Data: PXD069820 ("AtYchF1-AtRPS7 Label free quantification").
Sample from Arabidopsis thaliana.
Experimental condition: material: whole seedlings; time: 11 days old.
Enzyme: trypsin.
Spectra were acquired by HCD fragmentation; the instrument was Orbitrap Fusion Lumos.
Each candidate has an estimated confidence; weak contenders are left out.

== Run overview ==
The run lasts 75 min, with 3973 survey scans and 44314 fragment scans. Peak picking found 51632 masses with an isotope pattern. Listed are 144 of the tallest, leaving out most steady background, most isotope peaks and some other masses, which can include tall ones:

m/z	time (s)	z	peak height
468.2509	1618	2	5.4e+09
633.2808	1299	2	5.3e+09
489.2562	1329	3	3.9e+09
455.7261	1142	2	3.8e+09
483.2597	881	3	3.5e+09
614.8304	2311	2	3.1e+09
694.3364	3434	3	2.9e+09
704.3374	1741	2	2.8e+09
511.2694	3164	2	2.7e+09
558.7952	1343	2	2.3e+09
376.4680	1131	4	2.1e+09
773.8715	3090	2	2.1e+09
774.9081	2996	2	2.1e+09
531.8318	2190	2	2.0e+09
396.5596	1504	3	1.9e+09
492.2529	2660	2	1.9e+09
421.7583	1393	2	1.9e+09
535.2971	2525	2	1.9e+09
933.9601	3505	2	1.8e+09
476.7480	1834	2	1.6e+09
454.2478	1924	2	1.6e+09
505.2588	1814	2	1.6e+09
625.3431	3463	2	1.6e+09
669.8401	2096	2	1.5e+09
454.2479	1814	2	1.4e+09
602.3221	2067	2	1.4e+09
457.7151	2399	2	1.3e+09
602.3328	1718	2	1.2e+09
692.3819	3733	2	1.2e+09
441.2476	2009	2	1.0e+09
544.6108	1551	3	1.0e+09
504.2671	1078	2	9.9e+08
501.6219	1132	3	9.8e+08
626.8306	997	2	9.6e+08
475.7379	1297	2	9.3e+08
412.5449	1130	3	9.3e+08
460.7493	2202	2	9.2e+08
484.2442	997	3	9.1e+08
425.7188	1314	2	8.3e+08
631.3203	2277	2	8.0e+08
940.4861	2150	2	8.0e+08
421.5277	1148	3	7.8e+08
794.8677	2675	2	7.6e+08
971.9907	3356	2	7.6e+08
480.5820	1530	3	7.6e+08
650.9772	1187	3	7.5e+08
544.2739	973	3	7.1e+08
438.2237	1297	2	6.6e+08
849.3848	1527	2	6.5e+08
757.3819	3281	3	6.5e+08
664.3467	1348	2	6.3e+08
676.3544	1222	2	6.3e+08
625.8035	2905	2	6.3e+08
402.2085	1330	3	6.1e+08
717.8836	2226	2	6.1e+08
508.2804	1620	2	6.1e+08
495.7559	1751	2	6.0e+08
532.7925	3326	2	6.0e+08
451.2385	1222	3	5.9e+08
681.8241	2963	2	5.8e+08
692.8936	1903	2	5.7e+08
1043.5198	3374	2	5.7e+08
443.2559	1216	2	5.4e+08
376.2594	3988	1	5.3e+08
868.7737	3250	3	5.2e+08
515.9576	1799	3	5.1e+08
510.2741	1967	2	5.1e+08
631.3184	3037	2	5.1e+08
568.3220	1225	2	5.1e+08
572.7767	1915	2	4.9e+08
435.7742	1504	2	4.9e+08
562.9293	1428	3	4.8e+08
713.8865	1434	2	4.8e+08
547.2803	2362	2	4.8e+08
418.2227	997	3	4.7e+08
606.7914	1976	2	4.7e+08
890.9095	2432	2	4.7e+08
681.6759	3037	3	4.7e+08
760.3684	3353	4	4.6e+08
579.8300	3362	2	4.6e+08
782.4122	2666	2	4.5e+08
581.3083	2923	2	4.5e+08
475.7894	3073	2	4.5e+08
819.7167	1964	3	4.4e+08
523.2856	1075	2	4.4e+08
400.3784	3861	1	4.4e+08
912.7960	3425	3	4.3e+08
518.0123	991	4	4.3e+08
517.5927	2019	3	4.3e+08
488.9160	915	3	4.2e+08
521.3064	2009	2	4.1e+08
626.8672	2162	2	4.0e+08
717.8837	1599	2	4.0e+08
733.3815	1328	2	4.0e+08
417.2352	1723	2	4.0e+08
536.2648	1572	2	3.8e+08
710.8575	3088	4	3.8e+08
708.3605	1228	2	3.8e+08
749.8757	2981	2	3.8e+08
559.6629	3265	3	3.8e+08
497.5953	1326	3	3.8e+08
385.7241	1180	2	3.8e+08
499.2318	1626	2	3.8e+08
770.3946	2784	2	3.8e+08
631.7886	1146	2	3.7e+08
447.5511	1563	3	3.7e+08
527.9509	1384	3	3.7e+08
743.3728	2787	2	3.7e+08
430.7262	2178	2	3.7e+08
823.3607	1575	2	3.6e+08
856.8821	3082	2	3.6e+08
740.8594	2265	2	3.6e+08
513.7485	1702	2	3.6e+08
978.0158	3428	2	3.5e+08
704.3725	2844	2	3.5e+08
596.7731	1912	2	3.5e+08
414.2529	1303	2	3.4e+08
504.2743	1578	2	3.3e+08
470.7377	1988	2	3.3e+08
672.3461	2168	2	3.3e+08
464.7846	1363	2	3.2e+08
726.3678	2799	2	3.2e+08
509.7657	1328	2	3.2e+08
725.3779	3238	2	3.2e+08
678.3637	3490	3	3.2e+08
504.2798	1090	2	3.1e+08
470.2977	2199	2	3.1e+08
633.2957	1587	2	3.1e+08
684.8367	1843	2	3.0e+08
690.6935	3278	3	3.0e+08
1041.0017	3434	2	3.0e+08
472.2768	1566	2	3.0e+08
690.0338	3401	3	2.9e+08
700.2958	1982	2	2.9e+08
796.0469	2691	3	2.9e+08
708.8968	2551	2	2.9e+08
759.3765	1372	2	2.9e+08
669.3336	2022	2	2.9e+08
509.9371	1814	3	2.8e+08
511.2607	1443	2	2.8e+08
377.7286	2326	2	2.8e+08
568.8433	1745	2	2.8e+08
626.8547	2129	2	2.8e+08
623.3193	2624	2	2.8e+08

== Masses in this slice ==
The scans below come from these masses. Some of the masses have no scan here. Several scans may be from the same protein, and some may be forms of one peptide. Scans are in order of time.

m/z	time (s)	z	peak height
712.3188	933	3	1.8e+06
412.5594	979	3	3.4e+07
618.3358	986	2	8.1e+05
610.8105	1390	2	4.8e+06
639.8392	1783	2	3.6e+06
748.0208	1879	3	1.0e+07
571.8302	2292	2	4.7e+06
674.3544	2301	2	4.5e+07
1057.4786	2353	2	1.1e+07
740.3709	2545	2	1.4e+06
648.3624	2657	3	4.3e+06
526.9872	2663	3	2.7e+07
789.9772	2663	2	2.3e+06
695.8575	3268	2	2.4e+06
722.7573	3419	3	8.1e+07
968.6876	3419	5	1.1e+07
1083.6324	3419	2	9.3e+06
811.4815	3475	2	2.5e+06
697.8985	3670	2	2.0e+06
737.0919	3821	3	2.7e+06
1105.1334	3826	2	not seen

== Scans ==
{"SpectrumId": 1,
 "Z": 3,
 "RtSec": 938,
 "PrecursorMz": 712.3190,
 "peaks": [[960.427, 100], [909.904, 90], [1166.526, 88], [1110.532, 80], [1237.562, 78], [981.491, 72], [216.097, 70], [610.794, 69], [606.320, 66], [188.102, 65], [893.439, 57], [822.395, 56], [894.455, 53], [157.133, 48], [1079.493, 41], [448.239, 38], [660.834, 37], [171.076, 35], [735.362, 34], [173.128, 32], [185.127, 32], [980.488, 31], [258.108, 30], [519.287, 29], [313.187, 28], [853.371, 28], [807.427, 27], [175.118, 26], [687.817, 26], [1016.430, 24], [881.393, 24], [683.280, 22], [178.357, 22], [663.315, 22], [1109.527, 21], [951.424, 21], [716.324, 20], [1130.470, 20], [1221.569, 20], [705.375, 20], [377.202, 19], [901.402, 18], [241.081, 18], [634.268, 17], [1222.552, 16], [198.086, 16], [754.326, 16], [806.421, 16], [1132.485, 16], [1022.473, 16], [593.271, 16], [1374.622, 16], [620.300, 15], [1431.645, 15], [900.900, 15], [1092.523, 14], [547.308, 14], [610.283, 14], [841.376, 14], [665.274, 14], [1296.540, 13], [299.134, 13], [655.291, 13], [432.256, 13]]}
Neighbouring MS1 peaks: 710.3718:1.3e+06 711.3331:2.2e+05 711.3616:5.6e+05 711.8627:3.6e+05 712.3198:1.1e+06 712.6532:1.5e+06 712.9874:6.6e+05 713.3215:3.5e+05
Peptide candidates: {"NTTGGSWGHASGEASESSASVR": "99%"}
Explained peaks: 175.118 = y1, 432.256 = y4, 519.287 = y5, 606.320 = y6, 735.362 = y7, 822.395 = y8, 893.439 = y9, 1022.473 = y10, 1079.493 = y11, 1166.526 = y12, 1237.562 = y13, 1374.622 = y14, 687.817 = y14(2+), 1431.645 = y15, 716.324 = y15(2+), 881.393 = y18(2+), 909.904 = y19(2+), 960.427 = y20(2+), 216.097 = b2, 610.283 = y13-H2O(2+), 900.900 = y19-H2O(2+), 198.086 = b2-H2O, 299.134 = b3-H2O, 188.102 = a2, 258.108 = GEA internal, 901.402 = y19-H2O(2+)+i

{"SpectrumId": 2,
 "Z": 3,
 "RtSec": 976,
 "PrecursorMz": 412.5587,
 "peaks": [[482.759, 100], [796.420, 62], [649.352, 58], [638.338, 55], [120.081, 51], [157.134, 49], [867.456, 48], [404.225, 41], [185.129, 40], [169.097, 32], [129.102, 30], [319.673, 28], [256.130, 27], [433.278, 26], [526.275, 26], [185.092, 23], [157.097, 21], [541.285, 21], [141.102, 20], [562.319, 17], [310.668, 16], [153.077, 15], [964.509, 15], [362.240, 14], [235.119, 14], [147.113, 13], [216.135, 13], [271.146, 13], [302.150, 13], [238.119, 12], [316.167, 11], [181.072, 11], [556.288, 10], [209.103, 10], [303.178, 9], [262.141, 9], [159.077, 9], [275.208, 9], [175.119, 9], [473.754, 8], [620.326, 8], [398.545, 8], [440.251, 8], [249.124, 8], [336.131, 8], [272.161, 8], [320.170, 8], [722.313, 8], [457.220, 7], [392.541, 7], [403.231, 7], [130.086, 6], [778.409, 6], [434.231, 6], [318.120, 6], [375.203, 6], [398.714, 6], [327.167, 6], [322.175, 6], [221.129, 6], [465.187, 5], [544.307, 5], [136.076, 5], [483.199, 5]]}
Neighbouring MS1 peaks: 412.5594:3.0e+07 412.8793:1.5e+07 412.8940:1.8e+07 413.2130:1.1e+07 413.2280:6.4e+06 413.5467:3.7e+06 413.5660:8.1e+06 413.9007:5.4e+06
Peptide candidates: {"LASPAFSEASKK": "99%"}
Explained peaks: 147.113 = y1, 275.208 = y2, 362.240 = y3, 433.278 = y4, 562.319 = y5, 649.352 = y6, 796.420 = y7, 398.714 = y7(2+), 867.456 = y8, 434.231 = y8(2+), 964.509 = y9, 482.759 = y9(2+), 322.175 = y9(3+), 526.275 = y10(2+), 185.129 = b2, 272.161 = b3, 440.251 = b5, 129.102 = y1-H2O, 130.086 = y1-NH3, 544.307 = y5-H2O, 778.409 = y7-H2O, 473.754 = y9-H2O(2+), 157.134 = a2, 141.102 = PA-CO internal, 157.097 = SP-CO internal, 159.077 = AS internal, 169.097 = PA internal, 185.092 = SP internal, 216.135 = SK internal, 238.119 = ASP-H2O internal, 256.130 = ASP internal, 316.167 = PAF internal, 327.167 = ASPA internal, 120.081 = F immonium

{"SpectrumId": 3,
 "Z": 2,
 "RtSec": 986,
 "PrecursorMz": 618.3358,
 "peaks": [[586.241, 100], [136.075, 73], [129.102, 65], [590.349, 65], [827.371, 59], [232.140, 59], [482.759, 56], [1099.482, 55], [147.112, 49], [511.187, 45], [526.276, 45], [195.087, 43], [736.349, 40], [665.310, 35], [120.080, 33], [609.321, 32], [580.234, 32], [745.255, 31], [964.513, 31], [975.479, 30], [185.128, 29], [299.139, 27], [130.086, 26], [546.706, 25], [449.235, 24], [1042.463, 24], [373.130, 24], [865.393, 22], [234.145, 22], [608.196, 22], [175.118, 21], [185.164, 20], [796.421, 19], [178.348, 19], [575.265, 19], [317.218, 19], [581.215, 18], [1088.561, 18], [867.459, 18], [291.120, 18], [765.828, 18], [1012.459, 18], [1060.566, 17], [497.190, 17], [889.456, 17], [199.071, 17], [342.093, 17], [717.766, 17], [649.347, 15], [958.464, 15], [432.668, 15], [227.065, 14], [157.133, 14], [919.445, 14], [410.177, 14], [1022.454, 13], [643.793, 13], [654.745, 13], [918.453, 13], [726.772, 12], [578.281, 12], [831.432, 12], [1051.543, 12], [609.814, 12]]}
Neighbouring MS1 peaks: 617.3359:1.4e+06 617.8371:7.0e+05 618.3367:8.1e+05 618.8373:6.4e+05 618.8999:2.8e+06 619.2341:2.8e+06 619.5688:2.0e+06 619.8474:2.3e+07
Same neutral mass as scan 2, in a different charge state and at about the same time. The peaks in common include scan 2's b2, y1, y6, y7, y8, y9, y9(2+) and y10(2+).
Peptide candidates: {"LASPAFSEASKK": "99%"}
Explained peaks: 147.112 = y1, 649.347 = y6, 796.421 = y7, 867.459 = y8, 964.513 = y9, 482.759 = y9(2+), 1051.543 = y10, 526.276 = y10(2+), 185.128 = b2, 129.102 = y1-H2O, 130.086 = y1-NH3, 157.133 = a2, 120.080 = F immonium

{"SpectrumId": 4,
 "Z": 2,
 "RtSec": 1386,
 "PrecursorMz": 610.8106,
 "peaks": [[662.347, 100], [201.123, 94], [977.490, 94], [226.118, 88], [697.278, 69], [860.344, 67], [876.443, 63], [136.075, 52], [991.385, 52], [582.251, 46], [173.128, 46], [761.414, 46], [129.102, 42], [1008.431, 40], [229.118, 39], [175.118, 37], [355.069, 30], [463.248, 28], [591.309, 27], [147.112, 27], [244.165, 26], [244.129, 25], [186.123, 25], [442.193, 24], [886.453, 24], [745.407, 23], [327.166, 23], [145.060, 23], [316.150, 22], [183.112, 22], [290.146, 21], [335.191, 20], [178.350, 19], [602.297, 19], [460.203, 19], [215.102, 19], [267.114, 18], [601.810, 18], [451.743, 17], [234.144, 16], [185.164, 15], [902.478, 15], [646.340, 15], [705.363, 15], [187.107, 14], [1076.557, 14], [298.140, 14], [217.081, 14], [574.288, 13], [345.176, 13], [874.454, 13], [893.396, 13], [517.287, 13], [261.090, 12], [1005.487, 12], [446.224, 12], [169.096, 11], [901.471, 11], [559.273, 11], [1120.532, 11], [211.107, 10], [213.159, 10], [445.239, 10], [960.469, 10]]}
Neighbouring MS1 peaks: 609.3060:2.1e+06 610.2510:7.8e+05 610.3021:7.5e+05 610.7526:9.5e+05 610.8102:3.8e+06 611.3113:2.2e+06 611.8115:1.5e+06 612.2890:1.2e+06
Peptide candidates: {"[Carbamyl]-TVTDVAQQTSK": "90%"}
Explained peaks: 147.112 = y1, 234.144 = y2, 335.191 = y3, 463.248 = y4, 591.309 = y5, 662.347 = y6, 761.414 = y7, 876.443 = y8, 977.490 = y9, 1076.557 = y10, 145.060 = b1, 244.129 = b2, 345.176 = b3, 460.203 = b4, 559.273 = b5, 129.102 = y1-H2O, 445.239 = y4-H2O, 446.224 = y4-NH3, 574.288 = y5-NH3, 960.469 = y9-NH3, 226.118 = b2-H2O, 327.166 = b3-H2O, 442.193 = b4-H2O, 601.810 = p-H2O(2+), 602.297 = p-NH3(2+), 173.128 = VT-CO internal, 183.112 = VT-H2O internal, 187.107 = DV-CO internal, 201.123 = VT internal, 215.102 = DV internal, 217.081 = TD internal, 298.140 = VTD-H2O internal, 316.150 = VTD internal

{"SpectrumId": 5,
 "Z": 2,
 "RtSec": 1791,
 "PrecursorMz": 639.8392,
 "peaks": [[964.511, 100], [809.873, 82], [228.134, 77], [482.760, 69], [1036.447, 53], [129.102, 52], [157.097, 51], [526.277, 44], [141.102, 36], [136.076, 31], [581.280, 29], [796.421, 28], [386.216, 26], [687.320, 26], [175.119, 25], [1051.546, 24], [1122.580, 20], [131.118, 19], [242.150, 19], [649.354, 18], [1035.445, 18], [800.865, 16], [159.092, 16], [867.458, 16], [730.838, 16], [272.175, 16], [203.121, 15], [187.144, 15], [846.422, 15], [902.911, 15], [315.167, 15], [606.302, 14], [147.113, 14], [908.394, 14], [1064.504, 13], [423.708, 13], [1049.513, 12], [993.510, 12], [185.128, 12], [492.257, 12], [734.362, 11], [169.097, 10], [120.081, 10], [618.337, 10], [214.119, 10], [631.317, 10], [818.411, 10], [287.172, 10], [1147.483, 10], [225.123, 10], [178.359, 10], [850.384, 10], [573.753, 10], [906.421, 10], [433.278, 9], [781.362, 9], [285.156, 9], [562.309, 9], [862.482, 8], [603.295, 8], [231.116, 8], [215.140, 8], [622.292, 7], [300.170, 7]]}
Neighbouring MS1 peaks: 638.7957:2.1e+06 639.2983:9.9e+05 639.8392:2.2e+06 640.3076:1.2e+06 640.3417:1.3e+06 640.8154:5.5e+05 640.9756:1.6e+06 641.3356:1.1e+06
Against scan 3, the neutral mass is about 43.01 Da heavier. Shared peaks include scan 3's y1, y6, y7, y8, y9, y9(2+), y10 and y10(2+). Moved by the same mass: that scan's b2 to 228.134.
Peptide candidates: {"[Carbamyl]-LASPAFSEASKK": "85%", "another sequence or form": "15%"}
Explained peaks: 147.113 = y1, 433.278 = y4, 649.354 = y6, 796.421 = y7, 867.458 = y8, 964.511 = y9, 482.760 = y9(2+), 1051.546 = y10, 526.277 = y10(2+), 1122.580 = y11, 157.097 = b1, 228.134 = b2, 315.167 = b3, 129.102 = a1, 287.172 = a3, 141.102 = PA-CO internal, 169.097 = PA internal, 120.081 = F immonium

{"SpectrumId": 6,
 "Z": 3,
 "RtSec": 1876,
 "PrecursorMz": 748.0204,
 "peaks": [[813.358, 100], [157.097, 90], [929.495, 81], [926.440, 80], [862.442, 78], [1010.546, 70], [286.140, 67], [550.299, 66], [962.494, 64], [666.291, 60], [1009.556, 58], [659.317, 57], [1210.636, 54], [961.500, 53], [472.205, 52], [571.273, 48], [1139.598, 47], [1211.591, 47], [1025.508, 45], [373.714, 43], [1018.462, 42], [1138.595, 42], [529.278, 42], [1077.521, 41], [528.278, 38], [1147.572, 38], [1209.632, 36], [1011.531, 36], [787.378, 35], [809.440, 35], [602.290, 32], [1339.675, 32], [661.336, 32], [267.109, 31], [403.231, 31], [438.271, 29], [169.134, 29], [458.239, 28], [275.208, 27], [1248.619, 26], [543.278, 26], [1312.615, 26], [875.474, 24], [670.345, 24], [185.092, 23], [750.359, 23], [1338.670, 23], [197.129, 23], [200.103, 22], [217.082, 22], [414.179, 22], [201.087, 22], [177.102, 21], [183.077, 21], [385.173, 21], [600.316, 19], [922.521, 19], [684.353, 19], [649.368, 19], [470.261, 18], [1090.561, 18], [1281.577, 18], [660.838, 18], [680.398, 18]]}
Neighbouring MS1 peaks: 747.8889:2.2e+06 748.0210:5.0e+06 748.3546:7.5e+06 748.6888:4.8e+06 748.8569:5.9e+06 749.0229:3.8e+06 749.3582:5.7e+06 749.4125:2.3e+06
Peptide candidates: {"KAQEAMQSSGFDSEPVFNAAK": "99%"}
Explained peaks: 403.231 = y4, 550.299 = y5, 649.368 = y6, 373.714 = y7(2+), 962.494 = y9, 1077.521 = y10, 528.278 = b5, 659.317 = b6, 787.378 = b7, 1018.462 = b10
Probably mixed in: GVEAESIEELYKK (2+, m/z 747.89): 157.097 = b2, 275.208 = y2, 286.140 = b3, 438.271 = y3, 680.398 = y5, 809.440 = y6, 922.521 = y7, 1009.556 = y8, 1138.595 = y9, 1209.632 = y10

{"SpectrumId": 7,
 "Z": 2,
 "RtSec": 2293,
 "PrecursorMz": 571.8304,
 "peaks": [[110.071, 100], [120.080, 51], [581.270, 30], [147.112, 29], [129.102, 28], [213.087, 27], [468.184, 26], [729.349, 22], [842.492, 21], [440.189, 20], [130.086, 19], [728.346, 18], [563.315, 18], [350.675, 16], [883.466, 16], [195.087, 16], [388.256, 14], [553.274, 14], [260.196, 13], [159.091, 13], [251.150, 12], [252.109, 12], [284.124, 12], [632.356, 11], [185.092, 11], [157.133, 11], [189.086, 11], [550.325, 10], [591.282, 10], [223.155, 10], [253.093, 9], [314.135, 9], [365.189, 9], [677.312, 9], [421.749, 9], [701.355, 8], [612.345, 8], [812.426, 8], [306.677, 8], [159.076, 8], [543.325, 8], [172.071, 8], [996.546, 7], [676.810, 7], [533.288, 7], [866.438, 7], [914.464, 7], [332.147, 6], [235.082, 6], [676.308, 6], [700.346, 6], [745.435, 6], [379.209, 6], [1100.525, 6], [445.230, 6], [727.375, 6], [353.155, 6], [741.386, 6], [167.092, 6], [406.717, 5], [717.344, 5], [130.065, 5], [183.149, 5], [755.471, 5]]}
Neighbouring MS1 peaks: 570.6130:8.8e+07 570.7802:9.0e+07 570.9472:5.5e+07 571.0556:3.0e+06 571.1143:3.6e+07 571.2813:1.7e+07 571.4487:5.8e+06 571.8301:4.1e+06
Peptide candidates: {"[Carbamyl]-RVEAEIAALK": "25%", "another sequence or form": "75%"}
Explained peaks: 147.112 = y1, 260.196 = y2, 741.386 = b6, 812.426 = b7, 406.717 = b7(2+), 883.466 = b8, 996.546 = b9, 129.102 = y1-H2O, 130.086 = y1-NH3, 866.438 = b8-NH3, 563.315 = p-NH3(2+)

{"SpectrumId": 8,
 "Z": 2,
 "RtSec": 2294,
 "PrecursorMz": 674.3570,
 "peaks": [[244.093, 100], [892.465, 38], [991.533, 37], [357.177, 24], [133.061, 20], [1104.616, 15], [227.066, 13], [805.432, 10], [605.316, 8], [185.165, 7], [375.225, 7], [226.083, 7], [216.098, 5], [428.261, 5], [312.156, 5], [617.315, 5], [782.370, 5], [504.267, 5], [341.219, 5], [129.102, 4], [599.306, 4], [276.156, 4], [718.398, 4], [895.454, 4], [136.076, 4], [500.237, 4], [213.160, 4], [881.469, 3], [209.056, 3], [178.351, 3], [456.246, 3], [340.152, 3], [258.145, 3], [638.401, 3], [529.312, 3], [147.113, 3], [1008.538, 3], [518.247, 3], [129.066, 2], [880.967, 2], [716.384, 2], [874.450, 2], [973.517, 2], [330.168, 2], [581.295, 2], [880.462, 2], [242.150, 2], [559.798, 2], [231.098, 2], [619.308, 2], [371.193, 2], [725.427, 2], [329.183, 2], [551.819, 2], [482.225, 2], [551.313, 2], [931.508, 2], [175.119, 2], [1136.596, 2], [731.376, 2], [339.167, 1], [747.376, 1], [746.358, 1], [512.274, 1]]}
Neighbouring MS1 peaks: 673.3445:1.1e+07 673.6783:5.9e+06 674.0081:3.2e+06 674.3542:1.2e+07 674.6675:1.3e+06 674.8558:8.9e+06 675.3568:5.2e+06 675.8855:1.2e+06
Peptide candidates: {"DQIVSSLTEVEK": "99%"}
Explained peaks: 147.113 = y1, 276.156 = y2, 375.225 = y3, 504.267 = y4, 605.316 = y5, 718.398 = y6, 805.432 = y7, 892.465 = y8, 991.533 = y9, 1104.616 = y10, 244.093 = b2, 357.177 = b3, 456.246 = b4, 129.102 = y1-H2O, 258.145 = y2-H2O, 874.450 = y8-H2O, 973.517 = y9-H2O, 226.083 = b2-H2O, 227.066 = b2-NH3, 339.167 = b3-H2O, 340.152 = b3-NH3, 216.098 = a2, 329.183 = a3, 185.165 = IV-CO internal, 213.160 = IV internal, 231.098 = TE internal, 242.150 = QI internal, 312.156 = TEV-H2O internal, 330.168 = TEV internal, 341.219 = QIV internal

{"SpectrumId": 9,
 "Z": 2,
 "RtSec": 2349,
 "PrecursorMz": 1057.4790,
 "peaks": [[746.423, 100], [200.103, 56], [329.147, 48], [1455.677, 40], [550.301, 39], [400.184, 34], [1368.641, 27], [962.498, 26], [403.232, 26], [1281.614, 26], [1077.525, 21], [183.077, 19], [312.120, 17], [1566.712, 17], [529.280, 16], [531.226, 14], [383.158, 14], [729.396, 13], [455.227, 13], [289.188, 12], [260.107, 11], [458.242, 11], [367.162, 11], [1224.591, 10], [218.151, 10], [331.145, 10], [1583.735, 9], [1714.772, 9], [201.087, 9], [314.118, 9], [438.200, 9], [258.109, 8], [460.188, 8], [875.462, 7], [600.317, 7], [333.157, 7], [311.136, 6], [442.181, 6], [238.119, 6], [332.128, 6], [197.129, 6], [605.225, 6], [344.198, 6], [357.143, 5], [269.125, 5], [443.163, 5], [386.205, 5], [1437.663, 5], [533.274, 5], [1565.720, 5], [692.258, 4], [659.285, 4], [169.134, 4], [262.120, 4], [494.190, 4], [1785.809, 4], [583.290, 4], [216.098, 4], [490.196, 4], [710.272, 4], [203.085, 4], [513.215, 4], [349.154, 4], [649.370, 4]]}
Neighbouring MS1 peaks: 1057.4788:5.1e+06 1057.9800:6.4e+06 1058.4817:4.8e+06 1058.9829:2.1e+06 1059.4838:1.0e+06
Relative to scan 6, this peptide measures about 128.10 Da lighter. The peaks in common include scan 6's y4, y5, y6, y9 and y10. Shifted by that mass: scan 6's b5 to 400.184 (b4 here), b6 to 531.226 (b5 here), b7 to 659.285 (b6 here).
Peptide candidates: {"AQEAMQSSGFDSEPVFNAAK": "99%"}
Explained peaks: 218.151 = y2, 289.188 = y3, 403.232 = y4, 550.301 = y5, 649.370 = y6, 746.423 = y7, 875.462 = y8, 962.498 = y9, 1077.525 = y10, 1224.591 = y11, 1281.614 = y12, 1368.641 = y13, 1455.677 = y14, 1583.735 = y15, 1714.772 = y16, 1785.809 = y17, 200.103 = b2, 329.147 = b3, 400.184 = b4, 531.226 = b5, 659.285 = b6, 386.205 = y4-NH3, 533.274 = y5-NH3, 729.396 = y7-NH3, 1437.663 = y14-H2O, 1565.720 = y15-H2O, 1566.712 = y15-NH3, 183.077 = b2-NH3, 311.136 = b3-H2O, 312.120 = b3-NH3, 383.158 = b4-NH3, 513.215 = b5-H2O, 169.134 = PV-CO internal, 197.129 = PV internal, 201.087 = EA internal, 203.085 = AM internal, 216.098 = QS internal, 258.109 = QE internal, 260.107 = MQ internal, 262.120 = FN internal, 314.118 = EAM-H2O internal, 331.145 = AMQ internal, 332.128 = EAM internal, 333.157 = FNA internal, 344.198 = PVF internal, 458.242 = PVFN internal, 460.188 = QEAM internal, 529.280 = PVFNA internal, 600.317 = PVFNAA internal

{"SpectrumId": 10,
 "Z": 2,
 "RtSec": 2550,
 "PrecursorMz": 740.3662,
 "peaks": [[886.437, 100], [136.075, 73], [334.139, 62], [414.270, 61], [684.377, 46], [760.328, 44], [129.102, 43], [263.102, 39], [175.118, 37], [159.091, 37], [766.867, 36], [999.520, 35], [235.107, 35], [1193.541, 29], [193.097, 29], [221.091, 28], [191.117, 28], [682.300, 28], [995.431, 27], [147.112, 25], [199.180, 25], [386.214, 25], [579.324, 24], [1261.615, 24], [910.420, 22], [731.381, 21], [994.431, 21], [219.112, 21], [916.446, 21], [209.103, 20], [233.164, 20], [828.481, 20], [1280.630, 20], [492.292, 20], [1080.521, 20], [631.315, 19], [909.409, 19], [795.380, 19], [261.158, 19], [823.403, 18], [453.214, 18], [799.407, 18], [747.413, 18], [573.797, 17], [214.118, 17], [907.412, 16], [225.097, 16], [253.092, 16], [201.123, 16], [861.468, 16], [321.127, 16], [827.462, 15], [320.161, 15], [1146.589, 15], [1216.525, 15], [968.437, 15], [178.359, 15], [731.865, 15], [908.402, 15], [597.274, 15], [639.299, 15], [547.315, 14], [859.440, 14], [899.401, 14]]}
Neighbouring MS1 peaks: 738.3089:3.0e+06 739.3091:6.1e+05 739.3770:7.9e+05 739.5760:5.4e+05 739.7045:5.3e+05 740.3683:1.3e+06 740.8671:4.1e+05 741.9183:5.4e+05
Peptide candidates: {"AFDFISDHLTSAR": "99%"}
Explained peaks: 175.118 = y1, 547.315 = y5, 684.377 = y6, 799.407 = y7, 886.437 = y8, 999.520 = y9, 1146.589 = y10, 573.797 = y10(2+), 1261.615 = y11, 631.315 = y11(2+), 219.112 = b2, 334.139 = b3, 191.117 = a2

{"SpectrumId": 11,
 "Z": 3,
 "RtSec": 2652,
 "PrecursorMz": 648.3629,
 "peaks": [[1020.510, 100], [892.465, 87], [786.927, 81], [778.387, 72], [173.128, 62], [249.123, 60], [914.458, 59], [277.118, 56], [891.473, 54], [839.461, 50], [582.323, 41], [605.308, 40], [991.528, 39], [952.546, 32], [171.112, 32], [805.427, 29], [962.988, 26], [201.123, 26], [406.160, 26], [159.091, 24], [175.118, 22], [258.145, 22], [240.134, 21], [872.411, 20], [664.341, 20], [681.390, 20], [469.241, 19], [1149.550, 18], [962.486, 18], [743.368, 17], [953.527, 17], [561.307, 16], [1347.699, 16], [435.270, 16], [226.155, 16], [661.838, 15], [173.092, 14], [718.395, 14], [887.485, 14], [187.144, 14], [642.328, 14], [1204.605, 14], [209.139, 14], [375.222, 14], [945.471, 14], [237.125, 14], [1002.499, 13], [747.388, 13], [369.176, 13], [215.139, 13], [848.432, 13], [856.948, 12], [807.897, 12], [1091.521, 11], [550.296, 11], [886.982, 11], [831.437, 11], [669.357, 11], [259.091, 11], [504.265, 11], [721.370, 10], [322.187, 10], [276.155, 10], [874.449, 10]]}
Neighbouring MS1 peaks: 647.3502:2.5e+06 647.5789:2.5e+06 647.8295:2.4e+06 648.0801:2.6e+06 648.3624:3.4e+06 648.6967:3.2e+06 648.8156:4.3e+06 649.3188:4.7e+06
Relative to scan 8, this peptide measures about 595.37 Da heavier. The peaks in common include that scan's y2, y3, y4, y5, y6, y7, y8 and y9. Shifted by that mass: scan 8's b2 to 839.461 (b8 here), b3 to 952.546 (b9 here).
Peptide candidates: {"AVSIPKDQIVSSLTEVEK": "99%"}
Explained peaks: 276.155 = y2, 375.222 = y3, 504.265 = y4, 605.308 = y5, 718.395 = y6, 805.427 = y7, 892.465 = y8, 991.528 = y9, 1347.699 = y12, 786.927 = y14(2+), 886.982 = y16(2+), 171.112 = b2, 258.145 = b3, 839.461 = b8, 952.546 = b9, 874.449 = y8-H2O, 240.134 = b3-H2O, 561.307 = b11-NH3(2+), 469.241 = PKDQ internal, 582.323 = PKDQI internal, 681.390 = PKDQIV internal, 887.485 = y16(2+)+i

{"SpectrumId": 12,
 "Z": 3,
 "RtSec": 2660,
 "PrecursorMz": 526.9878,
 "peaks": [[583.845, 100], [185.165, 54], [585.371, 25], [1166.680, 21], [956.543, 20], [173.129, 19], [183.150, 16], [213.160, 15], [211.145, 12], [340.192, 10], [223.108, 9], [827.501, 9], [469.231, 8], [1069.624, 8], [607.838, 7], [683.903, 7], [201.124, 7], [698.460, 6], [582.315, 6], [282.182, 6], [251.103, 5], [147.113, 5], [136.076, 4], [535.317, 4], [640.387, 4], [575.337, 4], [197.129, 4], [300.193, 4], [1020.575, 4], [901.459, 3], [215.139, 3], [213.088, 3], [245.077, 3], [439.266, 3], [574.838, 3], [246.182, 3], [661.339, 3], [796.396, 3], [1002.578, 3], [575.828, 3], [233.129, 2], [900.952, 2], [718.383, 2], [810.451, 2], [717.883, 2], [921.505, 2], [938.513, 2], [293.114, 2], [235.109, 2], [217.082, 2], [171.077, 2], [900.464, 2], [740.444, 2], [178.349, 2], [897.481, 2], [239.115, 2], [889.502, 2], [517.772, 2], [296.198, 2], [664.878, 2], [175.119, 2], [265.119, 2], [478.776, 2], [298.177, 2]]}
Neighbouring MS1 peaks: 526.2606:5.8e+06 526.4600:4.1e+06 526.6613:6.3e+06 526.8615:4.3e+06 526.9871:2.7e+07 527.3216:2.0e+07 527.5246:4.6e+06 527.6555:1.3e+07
Peptide candidates: {"VISIPLEELPNKVK": "99%"}
Explained peaks: 147.113 = y1, 246.182 = y2, 585.371 = y5, 698.460 = y6, 827.501 = y7, 956.543 = y8, 478.776 = y8(2+), 1069.624 = y9, 535.317 = y9(2+), 1166.680 = y10, 583.845 = y10(2+), 640.387 = y11(2+), 683.903 = y12(2+), 740.444 = y13(2+), 213.160 = b2, 300.193 = b3, 574.838 = y10-H2O(2+), 282.182 = b3-H2O, 185.165 = a2, 173.129 = IS-CO internal, 183.150 = IP-CO internal, 201.124 = IS internal, 211.145 = IP internal, 298.177 = SIP internal, 439.266 = PNKV internal, 469.231 = PLEE internal, 582.315 = PLEEL internal, 575.337 = y10-H2O(2+)+i

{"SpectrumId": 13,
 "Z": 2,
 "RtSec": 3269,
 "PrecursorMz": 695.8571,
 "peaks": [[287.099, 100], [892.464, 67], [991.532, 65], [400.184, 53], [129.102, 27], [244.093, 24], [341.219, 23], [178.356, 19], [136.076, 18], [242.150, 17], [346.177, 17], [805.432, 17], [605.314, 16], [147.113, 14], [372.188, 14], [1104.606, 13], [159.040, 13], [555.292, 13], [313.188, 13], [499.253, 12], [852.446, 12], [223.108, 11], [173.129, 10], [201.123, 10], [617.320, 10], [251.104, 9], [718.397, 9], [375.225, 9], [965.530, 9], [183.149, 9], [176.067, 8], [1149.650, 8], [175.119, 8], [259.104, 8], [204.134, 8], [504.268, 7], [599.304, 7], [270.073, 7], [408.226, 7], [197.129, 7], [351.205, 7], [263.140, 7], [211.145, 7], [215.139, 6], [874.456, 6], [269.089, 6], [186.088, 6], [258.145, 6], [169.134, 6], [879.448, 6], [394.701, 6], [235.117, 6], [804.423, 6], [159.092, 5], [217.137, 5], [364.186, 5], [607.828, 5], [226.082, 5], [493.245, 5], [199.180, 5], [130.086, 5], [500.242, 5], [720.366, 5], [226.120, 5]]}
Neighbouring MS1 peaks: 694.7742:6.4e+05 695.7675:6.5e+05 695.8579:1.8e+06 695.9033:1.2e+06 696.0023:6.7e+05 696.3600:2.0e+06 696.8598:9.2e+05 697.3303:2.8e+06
Against scan 8, the neutral mass is about 43.00 Da heavier. Shared peaks include that scan's y1, y3, y4, y5, y6, y7, y8 and y9. Moved by the same mass: that scan's b2 to 287.099, b3 to 400.184, b4 to 499.253.
Peptide candidates: {"[Carbamyl]-DQIVSSLTEVEK": "90%"}
Explained peaks: 147.113 = y1, 375.225 = y3, 504.268 = y4, 605.314 = y5, 718.397 = y6, 805.432 = y7, 892.464 = y8, 991.532 = y9, 159.040 = b1, 287.099 = b2, 400.184 = b3, 499.253 = b4, 129.102 = y1-H2O, 130.086 = y1-NH3, 258.145 = y2-H2O, 874.456 = y8-H2O, 269.089 = b2-H2O, 270.073 = b2-NH3, 259.104 = a2, 372.188 = a3, 173.129 = SL-CO internal, 197.129 = LT-H2O internal, 201.123 = SL internal, 215.139 = LT internal, 242.150 = QI internal, 341.219 = QIV internal

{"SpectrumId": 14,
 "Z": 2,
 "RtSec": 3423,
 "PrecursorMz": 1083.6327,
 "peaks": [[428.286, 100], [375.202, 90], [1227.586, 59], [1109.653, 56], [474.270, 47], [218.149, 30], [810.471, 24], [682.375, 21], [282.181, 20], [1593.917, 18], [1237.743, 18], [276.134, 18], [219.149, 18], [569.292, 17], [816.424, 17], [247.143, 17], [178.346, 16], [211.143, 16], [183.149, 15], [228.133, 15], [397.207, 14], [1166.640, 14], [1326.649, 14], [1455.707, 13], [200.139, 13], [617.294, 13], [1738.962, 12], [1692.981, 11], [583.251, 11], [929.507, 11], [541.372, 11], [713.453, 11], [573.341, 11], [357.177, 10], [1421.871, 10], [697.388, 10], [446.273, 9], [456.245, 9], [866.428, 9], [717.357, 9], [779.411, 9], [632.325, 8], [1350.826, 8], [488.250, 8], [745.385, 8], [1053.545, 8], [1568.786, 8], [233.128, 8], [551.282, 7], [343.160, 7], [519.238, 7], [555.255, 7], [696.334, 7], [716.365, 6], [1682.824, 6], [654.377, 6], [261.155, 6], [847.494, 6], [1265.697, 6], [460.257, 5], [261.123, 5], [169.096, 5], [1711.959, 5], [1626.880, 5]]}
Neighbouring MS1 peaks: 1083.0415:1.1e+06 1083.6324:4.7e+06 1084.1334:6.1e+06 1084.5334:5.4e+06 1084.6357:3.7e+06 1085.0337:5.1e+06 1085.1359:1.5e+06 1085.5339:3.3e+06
Peptide candidates: {"VFQVVGDALKPALDTALPIAK": "99%"}
Explained peaks: 218.149 = y2, 428.286 = y4, 541.372 = y5, 713.453 = y7, 1109.653 = y11, 1237.743 = y12, 1350.826 = y13, 1421.871 = y14, 1593.917 = y16, 1692.981 = y17, 247.143 = b2, 375.202 = b3, 474.270 = b4, 573.341 = b5, 745.385 = b7, 816.424 = b8, 929.507 = b9, 1738.962 = b17, 200.139 = y2-H2O, 810.471 = y8-H2O, 219.149 = a2, 446.273 = a4, 169.096 = PA internal, 183.149 = LP-CO internal, 211.143 = LP internal, 228.133 = QV internal, 276.134 = FQ internal, 282.181 = PAL internal, 343.160 = VGDA internal, 357.177 = GDAL internal, 397.207 = PALD internal, 569.292 = PALDTA internal

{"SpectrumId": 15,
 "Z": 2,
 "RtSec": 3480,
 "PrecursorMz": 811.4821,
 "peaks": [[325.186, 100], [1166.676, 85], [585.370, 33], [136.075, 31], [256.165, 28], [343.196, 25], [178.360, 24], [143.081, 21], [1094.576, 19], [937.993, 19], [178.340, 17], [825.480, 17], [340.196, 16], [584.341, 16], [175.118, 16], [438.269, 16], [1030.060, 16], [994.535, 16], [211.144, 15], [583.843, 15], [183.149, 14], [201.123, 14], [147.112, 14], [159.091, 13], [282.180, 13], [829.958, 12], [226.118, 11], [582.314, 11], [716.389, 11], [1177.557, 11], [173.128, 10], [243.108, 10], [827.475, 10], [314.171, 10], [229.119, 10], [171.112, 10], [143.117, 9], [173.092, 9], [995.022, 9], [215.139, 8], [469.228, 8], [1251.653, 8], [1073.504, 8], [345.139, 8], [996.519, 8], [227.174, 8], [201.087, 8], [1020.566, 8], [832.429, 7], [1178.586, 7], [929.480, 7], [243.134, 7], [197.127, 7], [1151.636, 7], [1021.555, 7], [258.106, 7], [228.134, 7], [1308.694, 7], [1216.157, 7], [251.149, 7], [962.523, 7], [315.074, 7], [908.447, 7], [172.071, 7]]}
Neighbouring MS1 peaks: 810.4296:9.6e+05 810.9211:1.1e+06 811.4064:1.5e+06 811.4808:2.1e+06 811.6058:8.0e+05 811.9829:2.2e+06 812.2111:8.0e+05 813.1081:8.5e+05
Peptide candidates: {"[Carbamyl]-VISIPLEELPNKVK": "35%", "another sequence or form": "65%"}
Explained peaks: 147.112 = y1, 585.370 = y5, 1166.676 = y10, 583.843 = y10(2+), 143.081 = b1, 256.165 = b2, 343.196 = b3, 325.186 = b3-H2O, 438.269 = b4-H2O, 340.196 = PNK internal, 469.228 = PLEE internal, 582.314 = PLEEL internal, 584.341 = y10(2+)+i

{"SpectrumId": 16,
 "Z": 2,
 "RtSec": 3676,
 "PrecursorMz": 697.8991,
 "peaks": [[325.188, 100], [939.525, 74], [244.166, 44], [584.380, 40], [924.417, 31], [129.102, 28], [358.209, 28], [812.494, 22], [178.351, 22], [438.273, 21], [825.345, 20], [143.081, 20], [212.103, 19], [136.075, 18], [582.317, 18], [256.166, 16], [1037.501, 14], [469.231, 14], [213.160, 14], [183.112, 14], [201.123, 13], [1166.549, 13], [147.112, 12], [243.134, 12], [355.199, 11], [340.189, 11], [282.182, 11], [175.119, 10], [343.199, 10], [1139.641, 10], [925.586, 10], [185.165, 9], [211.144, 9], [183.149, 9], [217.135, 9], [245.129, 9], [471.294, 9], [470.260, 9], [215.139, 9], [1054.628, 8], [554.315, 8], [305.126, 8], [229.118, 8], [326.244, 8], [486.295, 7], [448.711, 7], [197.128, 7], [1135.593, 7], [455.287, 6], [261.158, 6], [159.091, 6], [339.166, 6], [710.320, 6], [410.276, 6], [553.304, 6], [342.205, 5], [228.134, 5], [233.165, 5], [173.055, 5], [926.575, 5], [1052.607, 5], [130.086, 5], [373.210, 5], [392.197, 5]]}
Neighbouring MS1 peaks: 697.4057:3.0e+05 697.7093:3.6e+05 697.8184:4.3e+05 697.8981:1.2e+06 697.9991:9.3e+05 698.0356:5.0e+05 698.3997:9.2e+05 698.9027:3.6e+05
Peptide candidates: {"[Carbamyl]-VISIPLEELPNK": "85%", "another sequence or form": "15%"}
Explained peaks: 147.112 = y1, 261.158 = y2, 358.209 = y3, 471.294 = y4, 939.525 = y8, 470.260 = y8(2+), 1052.607 = y9, 1139.641 = y10, 143.081 = b1, 256.166 = b2, 343.199 = b3, 129.102 = y1-H2O, 130.086 = y1-NH3, 582.317 = y5-H2O, 325.188 = b3-H2O, 438.273 = b4-H2O, 340.189 = PLE internal, 469.231 = PLEE internal

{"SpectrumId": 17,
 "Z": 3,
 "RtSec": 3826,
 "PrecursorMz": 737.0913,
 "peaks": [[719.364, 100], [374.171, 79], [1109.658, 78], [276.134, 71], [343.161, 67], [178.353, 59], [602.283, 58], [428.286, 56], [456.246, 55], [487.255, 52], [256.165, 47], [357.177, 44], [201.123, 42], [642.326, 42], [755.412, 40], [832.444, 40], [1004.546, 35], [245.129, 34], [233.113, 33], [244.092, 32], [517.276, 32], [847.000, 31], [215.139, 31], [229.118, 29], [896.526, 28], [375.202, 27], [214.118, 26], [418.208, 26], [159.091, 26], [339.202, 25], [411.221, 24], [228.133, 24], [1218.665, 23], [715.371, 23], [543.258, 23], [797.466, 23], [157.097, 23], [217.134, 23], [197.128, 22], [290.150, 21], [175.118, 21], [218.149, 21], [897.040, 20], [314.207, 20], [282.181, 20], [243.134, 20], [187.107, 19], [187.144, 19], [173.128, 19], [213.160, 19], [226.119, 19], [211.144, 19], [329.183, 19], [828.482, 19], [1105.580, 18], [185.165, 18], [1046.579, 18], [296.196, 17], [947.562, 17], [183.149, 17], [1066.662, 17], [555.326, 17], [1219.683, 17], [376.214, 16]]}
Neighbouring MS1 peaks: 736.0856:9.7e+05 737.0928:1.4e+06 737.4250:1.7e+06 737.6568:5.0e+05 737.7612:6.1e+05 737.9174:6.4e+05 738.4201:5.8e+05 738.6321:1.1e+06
Peptide candidates: {"[Carbamyl]-VFQVVGDALKPALDTALPIAK": "35%", "another sequence or form": "65%"}
Explained peaks: 218.149 = y2, 428.286 = y4, 828.482 = y8, 1109.658 = y11, 555.326 = y11(2+), 797.466 = y16(2+), 847.000 = y17(2+), 896.526 = y18(2+), 290.150 = b2, 418.208 = b3, 517.276 = b4, 201.123 = y2-NH3, 314.207 = y3-NH3, 244.092 = GDA internal, 256.165 = VVG internal, 282.181 = PAL internal, 343.161 = VGDA internal, 357.177 = GDAL internal, 375.202 = FQV internal

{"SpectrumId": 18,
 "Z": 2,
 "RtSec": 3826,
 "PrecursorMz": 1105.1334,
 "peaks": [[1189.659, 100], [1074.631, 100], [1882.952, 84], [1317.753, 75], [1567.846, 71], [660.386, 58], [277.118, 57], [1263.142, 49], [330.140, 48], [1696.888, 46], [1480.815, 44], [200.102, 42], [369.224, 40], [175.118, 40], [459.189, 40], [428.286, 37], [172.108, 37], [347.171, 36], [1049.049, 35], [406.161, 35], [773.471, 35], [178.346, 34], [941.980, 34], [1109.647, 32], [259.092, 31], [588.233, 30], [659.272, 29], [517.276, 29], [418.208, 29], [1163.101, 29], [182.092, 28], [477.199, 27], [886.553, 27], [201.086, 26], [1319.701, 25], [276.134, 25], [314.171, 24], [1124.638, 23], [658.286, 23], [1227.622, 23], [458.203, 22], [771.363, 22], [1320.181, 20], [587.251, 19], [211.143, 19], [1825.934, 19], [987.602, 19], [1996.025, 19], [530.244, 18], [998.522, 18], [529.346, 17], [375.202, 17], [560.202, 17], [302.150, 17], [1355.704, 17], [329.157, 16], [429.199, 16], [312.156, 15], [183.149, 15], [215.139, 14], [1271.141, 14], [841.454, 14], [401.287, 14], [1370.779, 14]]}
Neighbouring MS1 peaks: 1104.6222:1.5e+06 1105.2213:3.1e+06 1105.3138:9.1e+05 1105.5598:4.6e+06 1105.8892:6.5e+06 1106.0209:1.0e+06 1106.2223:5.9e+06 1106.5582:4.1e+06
Peptide candidates: {"[Carbamyl]-VFQVVGDALKPALDTALPIAK": "25%", "another sequence or form": "75%"}
Explained peaks: 428.286 = y4, 1109.647 = y11, 418.208 = b3, 517.276 = b4, 771.363 = b7-NH3

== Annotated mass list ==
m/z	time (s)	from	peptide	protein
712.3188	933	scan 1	NTTGGSWGHASGEASESSASVR	MTV1
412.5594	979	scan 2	LASPAFSEASKK	CAS
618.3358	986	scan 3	LASPAFSEASKK	CAS
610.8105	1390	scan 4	[Carbamyl]-TVTDVAQQTSK	CAS
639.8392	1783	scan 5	[Carbamyl]-LASPAFSEASKK	CAS
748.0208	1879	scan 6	KAQEAMQSSGFDSEPVFNAAK	CAS
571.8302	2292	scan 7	[Carbamyl]-RVEAEIAALK (only a guess)	CAS, if the peptide is right
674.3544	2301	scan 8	DQIVSSLTEVEK	CAS
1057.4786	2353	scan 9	AQEAMQSSGFDSEPVFNAAK	CAS
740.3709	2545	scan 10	AFDFISDHLTSAR	MTV1
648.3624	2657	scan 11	AVSIPKDQIVSSLTEVEK	CAS
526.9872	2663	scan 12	VISIPLEELPNKVK	CAS
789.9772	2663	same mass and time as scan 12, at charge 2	VISIPLEELPNKVK	CAS
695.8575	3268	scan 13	[Carbamyl]-DQIVSSLTEVEK	CAS
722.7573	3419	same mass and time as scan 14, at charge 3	VFQVVGDALKPALDTALPIAK	CAS
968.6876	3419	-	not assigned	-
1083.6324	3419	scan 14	VFQVVGDALKPALDTALPIAK	CAS
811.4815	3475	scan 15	[Carbamyl]-VISIPLEELPNKVK (only a guess)	CAS, if the peptide is right
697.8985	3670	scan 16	[Carbamyl]-VISIPLEELPNK	CAS
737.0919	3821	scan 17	[Carbamyl]-VFQVVGDALKPALDTALPIAK (only a guess)	CAS, if the peptide is right
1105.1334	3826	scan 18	[Carbamyl]-VFQVVGDALKPALDTALPIAK (only a guess)	CAS, if the peptide is right

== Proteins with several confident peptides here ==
- Scans 1 and 10: 2 peptides of Protein MODIFIED TRANSPORT TO THE VACUOLE 1 (MTV1, Q9C5H4). These scans cover residues 236-257 and 672-684 of its 690 residues.
- Scans 2, 3, 4, 5, 6, 8, 9, 11, 12, 13, 14 and 16: 9 peptides of Calcium sensing receptor, chloroplastic (CAS, Q9FN48). These scans cover residues 58-75, 94-114, 123-165 and 262-275 of its 387 residues. Scans 7, 15, 17 and 18 may belong here too.